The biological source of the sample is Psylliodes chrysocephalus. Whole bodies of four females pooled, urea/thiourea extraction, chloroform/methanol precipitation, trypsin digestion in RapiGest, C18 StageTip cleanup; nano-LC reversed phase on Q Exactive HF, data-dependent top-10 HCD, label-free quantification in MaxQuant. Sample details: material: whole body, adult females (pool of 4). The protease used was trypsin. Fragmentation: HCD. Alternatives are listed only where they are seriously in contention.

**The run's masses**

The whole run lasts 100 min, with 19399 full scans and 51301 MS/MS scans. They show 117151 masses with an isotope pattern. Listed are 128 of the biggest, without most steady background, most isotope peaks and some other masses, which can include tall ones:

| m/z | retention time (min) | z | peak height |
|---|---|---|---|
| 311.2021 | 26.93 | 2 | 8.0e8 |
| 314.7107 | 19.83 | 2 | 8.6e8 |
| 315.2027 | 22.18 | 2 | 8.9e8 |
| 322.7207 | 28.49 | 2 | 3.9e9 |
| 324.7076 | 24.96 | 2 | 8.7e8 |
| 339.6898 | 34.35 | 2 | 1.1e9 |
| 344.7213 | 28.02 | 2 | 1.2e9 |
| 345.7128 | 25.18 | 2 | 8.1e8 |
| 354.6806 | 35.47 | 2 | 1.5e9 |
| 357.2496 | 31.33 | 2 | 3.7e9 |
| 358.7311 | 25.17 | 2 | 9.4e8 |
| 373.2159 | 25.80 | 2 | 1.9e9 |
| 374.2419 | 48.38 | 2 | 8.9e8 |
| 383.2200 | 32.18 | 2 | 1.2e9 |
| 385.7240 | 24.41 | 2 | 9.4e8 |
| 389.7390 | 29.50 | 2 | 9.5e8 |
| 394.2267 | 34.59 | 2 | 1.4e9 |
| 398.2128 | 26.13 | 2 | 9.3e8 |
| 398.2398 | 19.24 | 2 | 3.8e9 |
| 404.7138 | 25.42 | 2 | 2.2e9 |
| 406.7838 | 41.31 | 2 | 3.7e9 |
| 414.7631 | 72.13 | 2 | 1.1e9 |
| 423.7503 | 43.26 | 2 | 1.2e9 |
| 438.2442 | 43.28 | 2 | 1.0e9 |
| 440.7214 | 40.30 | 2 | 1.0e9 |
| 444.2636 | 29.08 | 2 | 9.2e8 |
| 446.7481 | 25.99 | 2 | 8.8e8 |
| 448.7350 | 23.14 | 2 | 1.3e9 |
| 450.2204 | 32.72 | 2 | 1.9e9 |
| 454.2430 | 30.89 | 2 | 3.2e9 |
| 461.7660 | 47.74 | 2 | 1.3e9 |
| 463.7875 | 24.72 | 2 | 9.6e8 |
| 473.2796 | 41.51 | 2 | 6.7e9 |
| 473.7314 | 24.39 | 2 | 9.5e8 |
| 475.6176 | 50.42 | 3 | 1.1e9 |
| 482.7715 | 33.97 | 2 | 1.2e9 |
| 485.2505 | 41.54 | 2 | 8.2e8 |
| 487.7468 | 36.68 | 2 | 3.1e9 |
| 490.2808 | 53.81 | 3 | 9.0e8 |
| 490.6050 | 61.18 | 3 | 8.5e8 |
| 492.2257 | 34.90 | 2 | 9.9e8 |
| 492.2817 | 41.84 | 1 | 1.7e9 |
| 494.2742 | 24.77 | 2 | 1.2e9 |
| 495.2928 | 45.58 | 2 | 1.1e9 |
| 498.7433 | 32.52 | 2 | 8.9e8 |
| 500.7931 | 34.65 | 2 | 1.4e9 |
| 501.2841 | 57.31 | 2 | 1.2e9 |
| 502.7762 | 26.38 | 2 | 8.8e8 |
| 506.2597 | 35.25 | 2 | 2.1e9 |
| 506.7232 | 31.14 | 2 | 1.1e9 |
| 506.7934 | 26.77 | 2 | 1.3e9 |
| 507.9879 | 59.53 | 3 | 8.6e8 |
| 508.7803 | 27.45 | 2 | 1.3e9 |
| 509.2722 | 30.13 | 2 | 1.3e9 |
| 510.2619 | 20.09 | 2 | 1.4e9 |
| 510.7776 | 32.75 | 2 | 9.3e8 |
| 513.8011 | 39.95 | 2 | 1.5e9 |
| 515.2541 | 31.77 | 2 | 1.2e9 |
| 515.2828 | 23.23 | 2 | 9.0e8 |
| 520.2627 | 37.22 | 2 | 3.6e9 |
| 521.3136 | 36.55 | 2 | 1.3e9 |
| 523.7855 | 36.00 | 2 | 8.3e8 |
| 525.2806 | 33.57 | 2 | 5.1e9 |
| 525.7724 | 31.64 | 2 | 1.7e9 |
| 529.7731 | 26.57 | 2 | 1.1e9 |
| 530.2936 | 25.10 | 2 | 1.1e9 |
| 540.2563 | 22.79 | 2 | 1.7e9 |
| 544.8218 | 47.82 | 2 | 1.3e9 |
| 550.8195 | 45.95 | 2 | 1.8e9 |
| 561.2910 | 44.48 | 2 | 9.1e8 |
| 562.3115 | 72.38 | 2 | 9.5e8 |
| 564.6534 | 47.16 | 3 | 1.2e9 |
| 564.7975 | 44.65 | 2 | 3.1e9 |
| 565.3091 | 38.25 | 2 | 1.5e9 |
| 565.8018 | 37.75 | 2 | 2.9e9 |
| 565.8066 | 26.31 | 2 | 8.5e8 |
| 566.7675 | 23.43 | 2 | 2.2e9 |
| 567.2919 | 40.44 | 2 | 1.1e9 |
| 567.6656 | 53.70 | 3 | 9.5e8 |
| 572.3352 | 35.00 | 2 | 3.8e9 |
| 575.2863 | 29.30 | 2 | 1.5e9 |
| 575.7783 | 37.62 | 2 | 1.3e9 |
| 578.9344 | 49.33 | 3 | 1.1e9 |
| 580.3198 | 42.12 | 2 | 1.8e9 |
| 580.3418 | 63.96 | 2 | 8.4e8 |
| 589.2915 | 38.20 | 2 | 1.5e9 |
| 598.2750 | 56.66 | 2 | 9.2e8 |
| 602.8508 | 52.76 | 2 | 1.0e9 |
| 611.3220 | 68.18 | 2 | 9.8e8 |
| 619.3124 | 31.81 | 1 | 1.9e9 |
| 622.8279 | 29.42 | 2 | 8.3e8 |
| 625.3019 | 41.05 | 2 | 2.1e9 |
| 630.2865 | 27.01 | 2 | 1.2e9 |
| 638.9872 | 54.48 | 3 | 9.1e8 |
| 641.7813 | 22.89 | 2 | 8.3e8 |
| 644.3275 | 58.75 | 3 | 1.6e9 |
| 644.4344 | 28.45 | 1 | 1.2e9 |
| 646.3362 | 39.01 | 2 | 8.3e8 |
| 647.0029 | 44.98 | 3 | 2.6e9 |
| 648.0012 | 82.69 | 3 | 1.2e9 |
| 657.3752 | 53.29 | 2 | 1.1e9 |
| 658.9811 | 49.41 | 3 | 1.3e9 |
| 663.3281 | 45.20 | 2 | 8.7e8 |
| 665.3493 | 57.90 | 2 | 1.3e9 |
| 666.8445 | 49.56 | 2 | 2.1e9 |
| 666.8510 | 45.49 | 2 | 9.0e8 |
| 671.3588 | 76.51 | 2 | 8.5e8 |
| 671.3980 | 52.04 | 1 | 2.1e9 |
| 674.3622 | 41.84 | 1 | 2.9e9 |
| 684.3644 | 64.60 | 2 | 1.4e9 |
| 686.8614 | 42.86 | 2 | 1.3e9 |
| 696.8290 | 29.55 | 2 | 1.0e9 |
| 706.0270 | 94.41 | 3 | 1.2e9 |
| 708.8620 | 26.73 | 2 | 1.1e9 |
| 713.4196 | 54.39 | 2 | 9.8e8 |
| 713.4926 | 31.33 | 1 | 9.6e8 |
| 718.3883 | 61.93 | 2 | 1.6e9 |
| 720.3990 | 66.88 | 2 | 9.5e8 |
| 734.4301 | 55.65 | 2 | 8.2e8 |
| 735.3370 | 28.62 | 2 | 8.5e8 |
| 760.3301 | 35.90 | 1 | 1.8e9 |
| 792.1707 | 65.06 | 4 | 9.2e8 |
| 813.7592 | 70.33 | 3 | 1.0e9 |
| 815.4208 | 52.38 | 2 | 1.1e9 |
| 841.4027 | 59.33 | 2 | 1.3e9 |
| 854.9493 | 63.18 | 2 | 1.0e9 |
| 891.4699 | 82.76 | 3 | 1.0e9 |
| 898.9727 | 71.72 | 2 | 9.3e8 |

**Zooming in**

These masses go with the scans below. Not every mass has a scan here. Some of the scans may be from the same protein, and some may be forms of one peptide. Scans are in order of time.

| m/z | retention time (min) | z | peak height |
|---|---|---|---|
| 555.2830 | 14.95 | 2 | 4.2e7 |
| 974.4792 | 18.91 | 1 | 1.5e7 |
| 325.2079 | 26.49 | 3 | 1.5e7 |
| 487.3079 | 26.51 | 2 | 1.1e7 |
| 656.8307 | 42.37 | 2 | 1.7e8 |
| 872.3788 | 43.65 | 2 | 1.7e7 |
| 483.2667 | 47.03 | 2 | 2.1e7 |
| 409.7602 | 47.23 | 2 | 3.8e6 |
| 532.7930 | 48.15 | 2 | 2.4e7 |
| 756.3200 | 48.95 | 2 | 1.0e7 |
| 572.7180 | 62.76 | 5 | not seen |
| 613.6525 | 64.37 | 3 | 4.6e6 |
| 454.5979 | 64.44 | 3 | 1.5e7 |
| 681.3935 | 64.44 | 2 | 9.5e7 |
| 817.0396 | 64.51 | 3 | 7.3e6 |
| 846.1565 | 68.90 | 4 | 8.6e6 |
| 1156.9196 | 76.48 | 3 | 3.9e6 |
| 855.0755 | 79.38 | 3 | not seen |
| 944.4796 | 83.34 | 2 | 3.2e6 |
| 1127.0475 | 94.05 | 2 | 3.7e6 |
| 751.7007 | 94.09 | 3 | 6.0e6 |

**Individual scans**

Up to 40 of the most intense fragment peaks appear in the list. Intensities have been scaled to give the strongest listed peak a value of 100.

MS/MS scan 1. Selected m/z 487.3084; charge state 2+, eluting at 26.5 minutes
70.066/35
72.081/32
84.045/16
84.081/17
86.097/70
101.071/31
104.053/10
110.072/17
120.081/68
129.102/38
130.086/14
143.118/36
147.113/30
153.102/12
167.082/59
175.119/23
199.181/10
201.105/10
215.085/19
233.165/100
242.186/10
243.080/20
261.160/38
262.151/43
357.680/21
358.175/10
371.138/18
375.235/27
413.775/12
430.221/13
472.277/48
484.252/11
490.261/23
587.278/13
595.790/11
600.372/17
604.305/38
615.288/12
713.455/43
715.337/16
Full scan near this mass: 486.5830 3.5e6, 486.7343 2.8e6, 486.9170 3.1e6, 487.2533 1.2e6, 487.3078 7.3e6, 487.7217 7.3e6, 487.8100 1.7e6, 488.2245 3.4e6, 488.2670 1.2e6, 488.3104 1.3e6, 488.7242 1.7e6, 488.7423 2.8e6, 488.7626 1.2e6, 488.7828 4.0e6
Peak identities: 147.113 is y1 +K, 472.277 is y4 +PID, 600.372 is y5 +K, 713.455 is y6 +I, 413.775 is y7 2+ +I, 261.160 is b2 +FI, 129.102 is y1-H2O, 130.086 is y1-NH3, 233.165 is a2, 242.186 is internal-IK, 70.066 is immonium P, 84.081 is immonium K-NH3, 86.097 is immonium L/I, 120.081 is immonium F
Plausible peptides: {"FIIKPIDK": "fairly high, 90%"}

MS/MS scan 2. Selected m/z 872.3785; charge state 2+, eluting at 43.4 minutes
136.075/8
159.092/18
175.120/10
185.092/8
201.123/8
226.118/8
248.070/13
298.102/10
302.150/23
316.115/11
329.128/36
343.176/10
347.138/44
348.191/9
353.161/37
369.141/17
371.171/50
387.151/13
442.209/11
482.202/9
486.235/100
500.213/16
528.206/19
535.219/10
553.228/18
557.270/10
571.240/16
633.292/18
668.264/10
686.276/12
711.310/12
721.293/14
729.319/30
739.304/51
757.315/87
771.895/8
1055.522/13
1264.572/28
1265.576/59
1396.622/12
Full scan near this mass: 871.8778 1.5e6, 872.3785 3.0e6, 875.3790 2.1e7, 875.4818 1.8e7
Peak identities: 175.120 is y1 +R, 1264.572 is y10, 248.070 is b2 +C(cam)S, 347.138 is b3 +V, 329.128 is b3-H2O, 686.276 is b6-NH3, 1265.576 is y10 isotope
Plausible peptides: {"C(cam)SVMPQLNEC(cam)FNSR via the M+2 peak": "very low, 35%", "C(cam)SVMPQLN(deam)EC(cam)FNSR via the M+1 peak": "very low, 20%", "C(cam)SVMPQ(deam)LNEC(cam)FNSR via the M+1 peak": "very low, 5%", "something unlisted": "low, 40%"}

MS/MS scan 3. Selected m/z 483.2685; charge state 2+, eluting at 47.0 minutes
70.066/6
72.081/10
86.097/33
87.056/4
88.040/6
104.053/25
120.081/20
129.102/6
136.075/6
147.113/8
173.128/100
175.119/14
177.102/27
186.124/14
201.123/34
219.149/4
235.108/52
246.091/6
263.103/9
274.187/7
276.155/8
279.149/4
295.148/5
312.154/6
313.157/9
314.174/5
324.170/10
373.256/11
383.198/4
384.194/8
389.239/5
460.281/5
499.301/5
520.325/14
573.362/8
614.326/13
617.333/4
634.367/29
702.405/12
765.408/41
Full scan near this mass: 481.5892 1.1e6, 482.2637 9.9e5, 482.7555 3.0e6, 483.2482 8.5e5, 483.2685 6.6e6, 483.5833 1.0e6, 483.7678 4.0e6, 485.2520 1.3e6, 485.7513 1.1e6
Peak identities: 175.119 is y1 +R, 274.187 is y2 +V, 373.256 is y3 +V, 520.325 is y4 +F, 634.367 is y5 +N, 765.408 is y6 +M, 201.123 is b2 +SL, 173.128 is a2, 246.091 is internal-MN, 72.081 is immonium V, 86.097 is immonium L/I, 87.056 is immonium N, 104.053 is immonium M, 120.081 is immonium F
Plausible peptides: {"SLMNFVVR": "fairly high, 90%"}

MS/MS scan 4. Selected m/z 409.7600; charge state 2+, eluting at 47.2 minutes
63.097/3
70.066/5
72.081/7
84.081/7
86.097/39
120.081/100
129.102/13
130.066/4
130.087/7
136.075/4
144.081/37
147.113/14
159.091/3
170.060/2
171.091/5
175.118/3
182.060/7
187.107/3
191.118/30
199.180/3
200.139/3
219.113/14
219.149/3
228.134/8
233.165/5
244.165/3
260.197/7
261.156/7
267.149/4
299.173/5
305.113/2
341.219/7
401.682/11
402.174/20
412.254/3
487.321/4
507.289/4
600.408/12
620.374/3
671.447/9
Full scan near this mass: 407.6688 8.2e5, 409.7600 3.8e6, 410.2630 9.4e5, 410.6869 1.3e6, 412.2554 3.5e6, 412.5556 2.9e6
Peak identities: 147.113 is y1 +K, 260.197 is y2 +L, 487.321 is y4 +NI, 244.165 is y4 2+, 600.408 is y5 +L, 671.447 is y6 +A, 219.113 is b2 +FA, 129.102 is y1-H2O, 130.087 is y1-NH3, 191.118 is a2, 200.139 is internal-LN-CO, 228.134 is internal-LN, 299.173 is internal-ALN, 341.219 is internal-LNI, 412.254 is internal-ALNI, 84.081 is immonium K-NH3, 86.097 is immonium L/I, 120.081 is immonium F
Plausible peptides: {"FALNILK": "high, 99%"}

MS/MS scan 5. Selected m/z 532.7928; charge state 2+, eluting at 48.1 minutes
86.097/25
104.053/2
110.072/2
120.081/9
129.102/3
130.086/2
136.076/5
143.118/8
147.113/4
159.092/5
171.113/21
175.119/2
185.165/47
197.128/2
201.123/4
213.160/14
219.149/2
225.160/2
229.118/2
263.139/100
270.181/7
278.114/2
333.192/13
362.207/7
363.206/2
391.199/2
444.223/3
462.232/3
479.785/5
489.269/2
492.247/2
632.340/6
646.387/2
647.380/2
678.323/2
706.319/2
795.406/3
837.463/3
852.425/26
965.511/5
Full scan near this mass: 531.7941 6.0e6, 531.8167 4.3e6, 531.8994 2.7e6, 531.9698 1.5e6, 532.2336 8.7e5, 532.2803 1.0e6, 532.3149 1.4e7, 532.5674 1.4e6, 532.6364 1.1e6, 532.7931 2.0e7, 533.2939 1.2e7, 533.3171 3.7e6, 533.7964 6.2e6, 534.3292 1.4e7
Peak identities: 147.113 is y1 +K, 333.192 is y2 +W, 462.232 is y3 +E, 632.340 is y5 +GL, 795.406 is y6 +Y, 852.425 is y7 +G, 965.511 is y8 +L, 213.160 is b2 +VL, 270.181 is b3 +G, 129.102 is y1-H2O, 130.086 is y1-NH3, 444.223 is y3-H2O, 185.165 is a2, 143.118 is internal-LG-CO, 171.113 is internal-LG, 278.114 is internal-GYG, 391.199 is internal-LGYG, 86.097 is immonium L/I, 136.076 is immonium Y, 159.092 is immonium W
Plausible peptides: {"VLGYGLEWK": "high, 99%"}

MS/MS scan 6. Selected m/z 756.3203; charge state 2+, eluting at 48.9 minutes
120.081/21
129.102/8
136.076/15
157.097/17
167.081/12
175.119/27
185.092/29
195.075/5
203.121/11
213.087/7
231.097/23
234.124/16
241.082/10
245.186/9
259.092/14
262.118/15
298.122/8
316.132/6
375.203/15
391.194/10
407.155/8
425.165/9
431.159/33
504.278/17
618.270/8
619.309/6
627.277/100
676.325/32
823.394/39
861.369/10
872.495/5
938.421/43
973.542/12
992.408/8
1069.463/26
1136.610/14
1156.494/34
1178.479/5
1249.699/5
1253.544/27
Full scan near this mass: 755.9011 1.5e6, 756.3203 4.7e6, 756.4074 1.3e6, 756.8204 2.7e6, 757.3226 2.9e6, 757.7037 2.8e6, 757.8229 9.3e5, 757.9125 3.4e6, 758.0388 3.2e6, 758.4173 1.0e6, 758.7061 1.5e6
Peak identities: 175.119 is y1 +R, 391.194 is y3 +TD, 504.278 is y4 +I, 619.309 is y5 +D, 676.325 is y6 +G, 823.394 is y7 +F, 938.421 is y8 +D, 1069.463 is y9 +M, 1156.494 is y10 +S, 1253.544 is y11 +P, 627.277 is y11 2+, 259.092 is b2 +EE, 618.270 is y11-H2O 2+, 241.082 is b2-H2O, 425.165 is b4-H2O, 231.097 is a2, 157.097 is internal-PS-CO, 167.081 is internal-PS-H2O, 185.092 is internal-PS, 298.122 is internal-PSM-H2O, 316.132 is internal-PSM, 431.159 is internal-PSMD, 120.081 is immonium F
Plausible peptides: {"EEPSMDFGDITDR": "high, 99%"}

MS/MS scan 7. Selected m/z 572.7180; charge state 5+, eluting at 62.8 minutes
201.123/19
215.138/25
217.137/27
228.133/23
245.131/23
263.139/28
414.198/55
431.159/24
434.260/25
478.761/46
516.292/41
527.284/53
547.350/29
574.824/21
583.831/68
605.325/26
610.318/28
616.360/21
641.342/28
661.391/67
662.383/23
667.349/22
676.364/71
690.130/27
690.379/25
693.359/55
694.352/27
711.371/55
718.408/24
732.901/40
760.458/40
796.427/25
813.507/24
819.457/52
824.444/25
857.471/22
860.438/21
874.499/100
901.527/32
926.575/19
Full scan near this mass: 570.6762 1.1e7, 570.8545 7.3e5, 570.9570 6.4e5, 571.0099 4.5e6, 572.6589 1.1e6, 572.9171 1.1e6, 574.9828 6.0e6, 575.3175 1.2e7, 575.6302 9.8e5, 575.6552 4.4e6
Peak identities: 605.325 is y5, 718.408 is y6 +L, 819.457 is y7 +T, 478.761 is y8 2+ +H, 583.831 is y10 2+ +PL, 641.342 is y11 2+ +D, 676.364 is b13 2+, 732.901 is b14 2+ +L, 574.824 is y10-H2O 2+, 667.349 is b13-H2O 2+
Plausible peptides: {"TGISHMSLRPTLGLIDPLHTLTLSER via the M+1 peak": "fairly high, 90%"}

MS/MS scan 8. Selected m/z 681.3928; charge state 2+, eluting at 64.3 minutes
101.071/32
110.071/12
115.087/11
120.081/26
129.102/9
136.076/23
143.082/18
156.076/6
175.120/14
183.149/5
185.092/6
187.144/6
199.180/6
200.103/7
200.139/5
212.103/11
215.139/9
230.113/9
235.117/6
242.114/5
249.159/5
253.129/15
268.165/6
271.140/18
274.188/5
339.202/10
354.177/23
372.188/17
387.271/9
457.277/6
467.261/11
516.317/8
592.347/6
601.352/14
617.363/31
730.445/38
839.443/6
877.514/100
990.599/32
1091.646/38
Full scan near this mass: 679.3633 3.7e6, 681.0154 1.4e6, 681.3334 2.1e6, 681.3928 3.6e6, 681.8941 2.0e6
Peak identities: 175.120 is y1 +R, 274.188 is y2 +V, 387.271 is y3 +L, 516.317 is y4 +E, 617.363 is y5 +T, 730.445 is y6 +L, 877.514 is y7 +F, 990.599 is y8 +L, 1091.646 is y9 +T, 143.082 is b2 +AA, 271.140 is b3 +Q, 372.188 is b4 +T, 601.352 is y10-H2O 2+, 253.129 is b3-H2O, 354.177 is b4-H2O, 467.261 is b5-H2O, 115.087 is a2, 187.144 is internal-TL-CO, 200.103 is internal-AQ, 212.103 is internal-QT-H2O, 215.139 is internal-TL, 230.113 is internal-QT, 101.071 is immonium Q, 120.081 is immonium F
Plausible peptides: {"AAQTLFLTELVR": "high, 99%"}

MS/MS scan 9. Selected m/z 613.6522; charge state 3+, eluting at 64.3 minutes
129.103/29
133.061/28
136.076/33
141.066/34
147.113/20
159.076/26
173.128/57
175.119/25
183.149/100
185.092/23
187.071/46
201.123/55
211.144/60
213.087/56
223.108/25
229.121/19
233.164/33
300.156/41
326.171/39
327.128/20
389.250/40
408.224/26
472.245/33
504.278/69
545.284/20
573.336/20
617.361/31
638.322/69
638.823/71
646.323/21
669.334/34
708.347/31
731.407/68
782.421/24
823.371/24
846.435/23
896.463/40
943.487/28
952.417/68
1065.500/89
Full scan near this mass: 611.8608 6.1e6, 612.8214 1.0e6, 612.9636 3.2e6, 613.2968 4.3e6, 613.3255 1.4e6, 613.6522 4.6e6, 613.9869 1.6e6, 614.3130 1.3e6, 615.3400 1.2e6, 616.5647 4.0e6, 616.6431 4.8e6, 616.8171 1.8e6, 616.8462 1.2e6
Peak identities: 175.119 is y1 +R, 389.250 is y3 +IT, 504.278 is y4 +D, 617.361 is y5 +L, 731.407 is y6 +N, 846.435 is y7 +D, 943.487 is y8 +P, 472.245 is y8 2+, 669.334 is b6, 782.421 is b7 +I, 896.463 is b8 +N, 327.128 is internal-NPD
Plausible peptides: {"VDFGHLINPDNLDITR": "high, 99%"}

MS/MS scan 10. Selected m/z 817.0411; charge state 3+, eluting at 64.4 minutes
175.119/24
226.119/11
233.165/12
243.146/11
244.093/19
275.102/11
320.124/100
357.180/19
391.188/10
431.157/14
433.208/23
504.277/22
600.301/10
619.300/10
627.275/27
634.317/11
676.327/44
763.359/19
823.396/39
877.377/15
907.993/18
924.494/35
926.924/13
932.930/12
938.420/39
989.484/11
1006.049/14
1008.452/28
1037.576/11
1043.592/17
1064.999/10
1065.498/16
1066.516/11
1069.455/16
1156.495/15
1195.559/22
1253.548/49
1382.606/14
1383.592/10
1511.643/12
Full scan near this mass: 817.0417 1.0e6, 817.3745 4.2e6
Peak identities: 175.119 is y1 +R, 391.188 is y3 +TD, 504.277 is y4 +I, 619.300 is y5 +D, 676.327 is y6 +G, 823.396 is y7 +F, 938.420 is y8 +D, 1069.455 is y9 +M, 1156.495 is y10 +S, 1253.548 is y11 +P, 627.275 is y11 2+, 1382.606 is y12 +E, 1511.643 is y13 +E, 877.377 is y15 2+ +NK, 926.924 is y16 2+ +V, 1008.452 is y17 2+ +Y, 1064.999 is y18 2+ +I, 320.124 is b3 +DGF, 433.208 is b4 +I, 1066.516 is b9, 1195.559 is b10 +E, 243.146 is internal-NK, 431.157 is internal-PSMD, 1065.498 is y18 2+ isotope
Plausible peptides: {"DGFIYVNKEEPSMDFGDITDR via the M+1 peak": "high, 99%"}

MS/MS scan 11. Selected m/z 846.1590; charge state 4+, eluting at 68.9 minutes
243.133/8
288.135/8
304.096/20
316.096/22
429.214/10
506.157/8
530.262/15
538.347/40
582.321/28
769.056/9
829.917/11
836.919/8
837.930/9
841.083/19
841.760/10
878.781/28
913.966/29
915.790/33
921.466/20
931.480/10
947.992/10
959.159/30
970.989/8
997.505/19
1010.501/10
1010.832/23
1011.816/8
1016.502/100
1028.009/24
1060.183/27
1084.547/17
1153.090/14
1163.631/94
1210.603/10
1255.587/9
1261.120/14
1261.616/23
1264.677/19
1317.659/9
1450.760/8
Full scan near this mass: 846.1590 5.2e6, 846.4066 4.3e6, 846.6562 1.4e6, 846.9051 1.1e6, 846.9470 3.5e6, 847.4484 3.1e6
Peak identities: no ion series assigned
Plausible peptides: unknown

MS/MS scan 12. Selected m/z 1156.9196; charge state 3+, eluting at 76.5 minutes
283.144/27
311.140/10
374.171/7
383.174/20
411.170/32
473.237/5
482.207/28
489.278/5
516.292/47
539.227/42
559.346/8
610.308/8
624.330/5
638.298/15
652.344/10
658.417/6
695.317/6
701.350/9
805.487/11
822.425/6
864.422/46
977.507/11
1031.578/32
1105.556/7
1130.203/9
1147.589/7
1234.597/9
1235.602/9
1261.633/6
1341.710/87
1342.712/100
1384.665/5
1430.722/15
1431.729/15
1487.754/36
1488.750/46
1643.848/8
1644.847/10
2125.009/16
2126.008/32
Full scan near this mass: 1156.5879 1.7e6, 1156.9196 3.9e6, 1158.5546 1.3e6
Peak identities: no ion series assigned
Plausible peptides: none found

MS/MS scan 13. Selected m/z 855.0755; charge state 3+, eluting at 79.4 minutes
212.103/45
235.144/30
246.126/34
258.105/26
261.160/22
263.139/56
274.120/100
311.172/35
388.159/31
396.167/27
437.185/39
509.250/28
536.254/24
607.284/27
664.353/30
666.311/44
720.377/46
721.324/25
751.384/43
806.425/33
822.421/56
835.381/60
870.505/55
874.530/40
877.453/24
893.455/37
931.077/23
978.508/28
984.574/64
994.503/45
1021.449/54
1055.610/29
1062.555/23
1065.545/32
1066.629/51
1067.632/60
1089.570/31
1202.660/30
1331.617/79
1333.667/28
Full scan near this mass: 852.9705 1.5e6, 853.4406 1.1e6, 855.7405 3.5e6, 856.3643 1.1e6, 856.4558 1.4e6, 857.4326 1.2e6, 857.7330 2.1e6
Peak identities: 721.324 is y6, 835.381 is y7 +N, 1021.449 is y8 +W, 1331.617 is y11 +PNV, 666.311 is y11 2+
Plausible peptides: {"YTLNYLSNYVPNVWNSIEGC(cam)R via the M+1 peak": "low, 60%", "something unlisted": "low, 40%"}

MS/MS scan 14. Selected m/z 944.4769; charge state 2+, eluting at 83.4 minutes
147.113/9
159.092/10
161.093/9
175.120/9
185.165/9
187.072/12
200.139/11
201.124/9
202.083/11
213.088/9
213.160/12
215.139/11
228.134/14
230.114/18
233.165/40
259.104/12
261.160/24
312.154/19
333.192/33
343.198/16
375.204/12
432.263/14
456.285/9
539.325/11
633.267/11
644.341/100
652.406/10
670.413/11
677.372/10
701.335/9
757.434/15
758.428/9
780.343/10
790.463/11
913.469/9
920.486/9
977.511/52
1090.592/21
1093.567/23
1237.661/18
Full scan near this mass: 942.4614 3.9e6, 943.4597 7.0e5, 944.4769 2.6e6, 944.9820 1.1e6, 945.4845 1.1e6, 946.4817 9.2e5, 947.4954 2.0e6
Peak identities: 147.113 is y1 +K, 333.192 is y2 +W, 432.263 is y3 +V, 644.341 is y5 +PD, 757.434 is y6 +I, 920.486 is y7 +Y, 977.511 is y8 +G, 1090.592 is y9 +I, 1237.661 is y10 +F, 261.160 is b2 +FL, 375.204 is b3 +N, 633.267 is b6-NH3, 780.343 is b7-NH3, 233.165 is a2, 200.139 is internal-LN-CO, 202.083 is internal-NS, 213.088 is internal-PD, 228.134 is internal-LN, 259.104 is internal-NSG, 312.154 is internal-PDV, 159.092 is immonium W
Plausible peptides: {"FLNSGMFIGYIPDVWK via the M+1 peak": "fairly high, 95%"}

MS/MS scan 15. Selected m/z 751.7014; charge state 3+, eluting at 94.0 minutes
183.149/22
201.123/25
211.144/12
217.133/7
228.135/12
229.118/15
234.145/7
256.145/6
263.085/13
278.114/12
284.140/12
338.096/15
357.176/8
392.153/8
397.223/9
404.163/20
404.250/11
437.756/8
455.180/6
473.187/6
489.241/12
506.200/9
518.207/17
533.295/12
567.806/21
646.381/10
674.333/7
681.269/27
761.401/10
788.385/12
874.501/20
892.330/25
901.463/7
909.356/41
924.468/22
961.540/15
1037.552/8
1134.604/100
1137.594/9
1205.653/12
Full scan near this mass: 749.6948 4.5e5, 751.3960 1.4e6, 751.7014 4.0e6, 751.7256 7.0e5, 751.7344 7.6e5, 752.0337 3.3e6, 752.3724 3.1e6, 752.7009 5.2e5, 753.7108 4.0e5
Peak identities: 234.145 is y2 +SK, 404.250 is y4 +GI, 533.295 is y5 +E, 646.381 is y6 +I, 761.401 is y7 +D, 924.468 is y8 +Y, 1037.552 is y9 +L, 1134.604 is y10 +P, 567.806 is y10 2+, 404.163 is b3 +C(pyrocam)FL, 518.207 is b4 +N, 681.269 is b5 +Y, 909.356 is b7 +NN, 892.330 is b7-NH3, 263.085 is a2, 183.149 is internal-PL-CO, 201.123 is internal-IS, 211.144 is internal-PL, 228.135 is internal-LN, 229.118 is internal-DI, 278.114 is internal-NY, 506.200 is internal-NYNN
Plausible peptides: {"C(pyrocam)FLNYNNPLPLYDIEGISK": "medium, 70%", "something unlisted": "very low, 30%"}

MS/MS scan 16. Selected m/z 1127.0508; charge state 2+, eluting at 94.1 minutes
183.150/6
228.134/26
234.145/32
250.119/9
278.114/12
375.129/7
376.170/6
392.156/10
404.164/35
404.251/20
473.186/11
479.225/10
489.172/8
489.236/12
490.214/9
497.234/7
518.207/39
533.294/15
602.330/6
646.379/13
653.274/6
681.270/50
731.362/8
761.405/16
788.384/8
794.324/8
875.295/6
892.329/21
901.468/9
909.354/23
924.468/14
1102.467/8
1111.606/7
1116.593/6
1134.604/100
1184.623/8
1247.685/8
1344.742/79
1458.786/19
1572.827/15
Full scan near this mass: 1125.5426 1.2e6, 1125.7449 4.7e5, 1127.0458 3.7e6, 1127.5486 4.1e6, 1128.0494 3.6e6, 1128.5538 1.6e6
Peak identities: 234.145 is y2 +SK, 404.251 is y4 +GI, 533.294 is y5 +E, 646.379 is y6 +I, 761.405 is y7 +D, 924.468 is y8 +Y, 1134.604 is y10 +PL, 1247.685 is y11 +L, 1344.742 is y12 +P, 1458.786 is y13 +N, 1572.827 is y14 +N, 404.164 is b3 +C(pyrocam)FL, 518.207 is b4 +N, 681.270 is b5 +Y, 909.354 is b7 +NN, 1116.593 is y10-H2O, 892.329 is b7-NH3, 1102.467 is b9-NH3, 376.170 is a3, 490.214 is a4, 653.274 is a5, 228.134 is internal-LN, 250.119 is internal-NY-CO, 278.114 is internal-NY, 392.156 is internal-NYN, 489.236 is internal-PLYD, 731.362 is internal-PLYDIE
Plausible peptides: {"C(pyrocam)FLNYNNPLPLYDIEGISK": "medium, 70%", "something unlisted": "very low, 30%"}

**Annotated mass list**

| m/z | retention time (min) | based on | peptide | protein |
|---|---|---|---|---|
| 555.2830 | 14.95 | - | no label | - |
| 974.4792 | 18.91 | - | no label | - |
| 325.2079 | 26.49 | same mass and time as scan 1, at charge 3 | FIIKPIDK | - |
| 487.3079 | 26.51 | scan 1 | FIIKPIDK | - |
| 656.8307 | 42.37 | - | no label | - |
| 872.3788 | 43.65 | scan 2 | C(cam)SVMPQLNEC(cam)FNSR via the M+2 peak (only a guess) | Uncharacterized protein (A0A9P0GJF9), if the peptide is right |
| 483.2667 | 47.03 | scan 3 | SLMNFVVR | Fe2OG dioxygenase domain-containing protein (A0A9P0GJZ7) |
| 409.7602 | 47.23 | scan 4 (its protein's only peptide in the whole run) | FALNILK | Probable hydroxyacid-oxoacid transhydrogenase, mitochondrial (A0A9P0G5R9) (rests on one peptide) |
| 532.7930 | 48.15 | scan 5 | VLGYGLEWK | Fe2OG dioxygenase domain-containing protein (A0A9P0GJZ7) |
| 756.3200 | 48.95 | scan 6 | EEPSMDFGDITDR | 4Fe-4S ferredoxin-type domain-containing protein (A0A9P0DAB7) |
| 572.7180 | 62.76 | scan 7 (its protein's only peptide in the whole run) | TGISHMSLRPTLGLIDPLHTLTLSER via the M+1 peak | Probable hydroxyacid-oxoacid transhydrogenase, mitochondrial (A0A9P0G5R9) (rests on one peptide) |
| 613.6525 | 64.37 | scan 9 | VDFGHLINPDNLDITR | Fe2OG dioxygenase domain-containing protein (A0A9P0GJZ7) |
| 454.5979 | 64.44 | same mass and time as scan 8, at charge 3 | AAQTLFLTELVR | 4Fe-4S ferredoxin-type domain-containing protein (A0A9P0DAB7) |
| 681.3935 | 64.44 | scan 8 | AAQTLFLTELVR | 4Fe-4S ferredoxin-type domain-containing protein (A0A9P0DAB7) |
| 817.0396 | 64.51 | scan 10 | DGFIYVNKEEPSMDFGDITDR via the M+1 peak | 4Fe-4S ferredoxin-type domain-containing protein (A0A9P0DAB7) |
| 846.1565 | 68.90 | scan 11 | no label | - |
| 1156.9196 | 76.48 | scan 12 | no label | - |
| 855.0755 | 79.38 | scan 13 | YTLNYLSNYVPNVWNSIEGC(cam)R via the M+1 peak (uncertain) | Fe2OG dioxygenase domain-containing protein (A0A9P0GJZ7), if the peptide is right |
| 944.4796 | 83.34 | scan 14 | FLNSGMFIGYIPDVWK via the M+1 peak | Fe2OG dioxygenase domain-containing protein (A0A9P0GJZ7) |
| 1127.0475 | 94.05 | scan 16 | C(pyrocam)FLNYNNPLPLYDIEGISK (uncertain) | Uncharacterized protein (A0A9P0GJF9), if the peptide is right |
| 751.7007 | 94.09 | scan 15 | C(pyrocam)FLNYNNPLPLYDIEGISK (uncertain) | Uncharacterized protein (A0A9P0GJF9), if the peptide is right |

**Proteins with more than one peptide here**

- Scans 3, 5, 9 and 14: 4 peptides of Fe2OG dioxygenase domain-containing protein (PSYICH_LOCUS13882, A0A9P0GJZ7). These scans cover residues 54-62, 149-164, 503-518 and 649-656 of its 739 residues. Scan 13 may belong here too.
- Scans 4 and 7: 2 peptides of Probable hydroxyacid-oxoacid transhydrogenase, mitochondrial (PSYICH_LOCUS4566, A0A9P0G5R9). These scans cover residues 209-234 and 285-291 of its 467 residues.
- Scans 6, 8 and 10: 3 peptides of 4Fe-4S ferredoxin-type domain-containing protein (PSYICH_LOCUS15311, A0A9P0DAB7). These scans cover residues 37-69 of its 213 residues.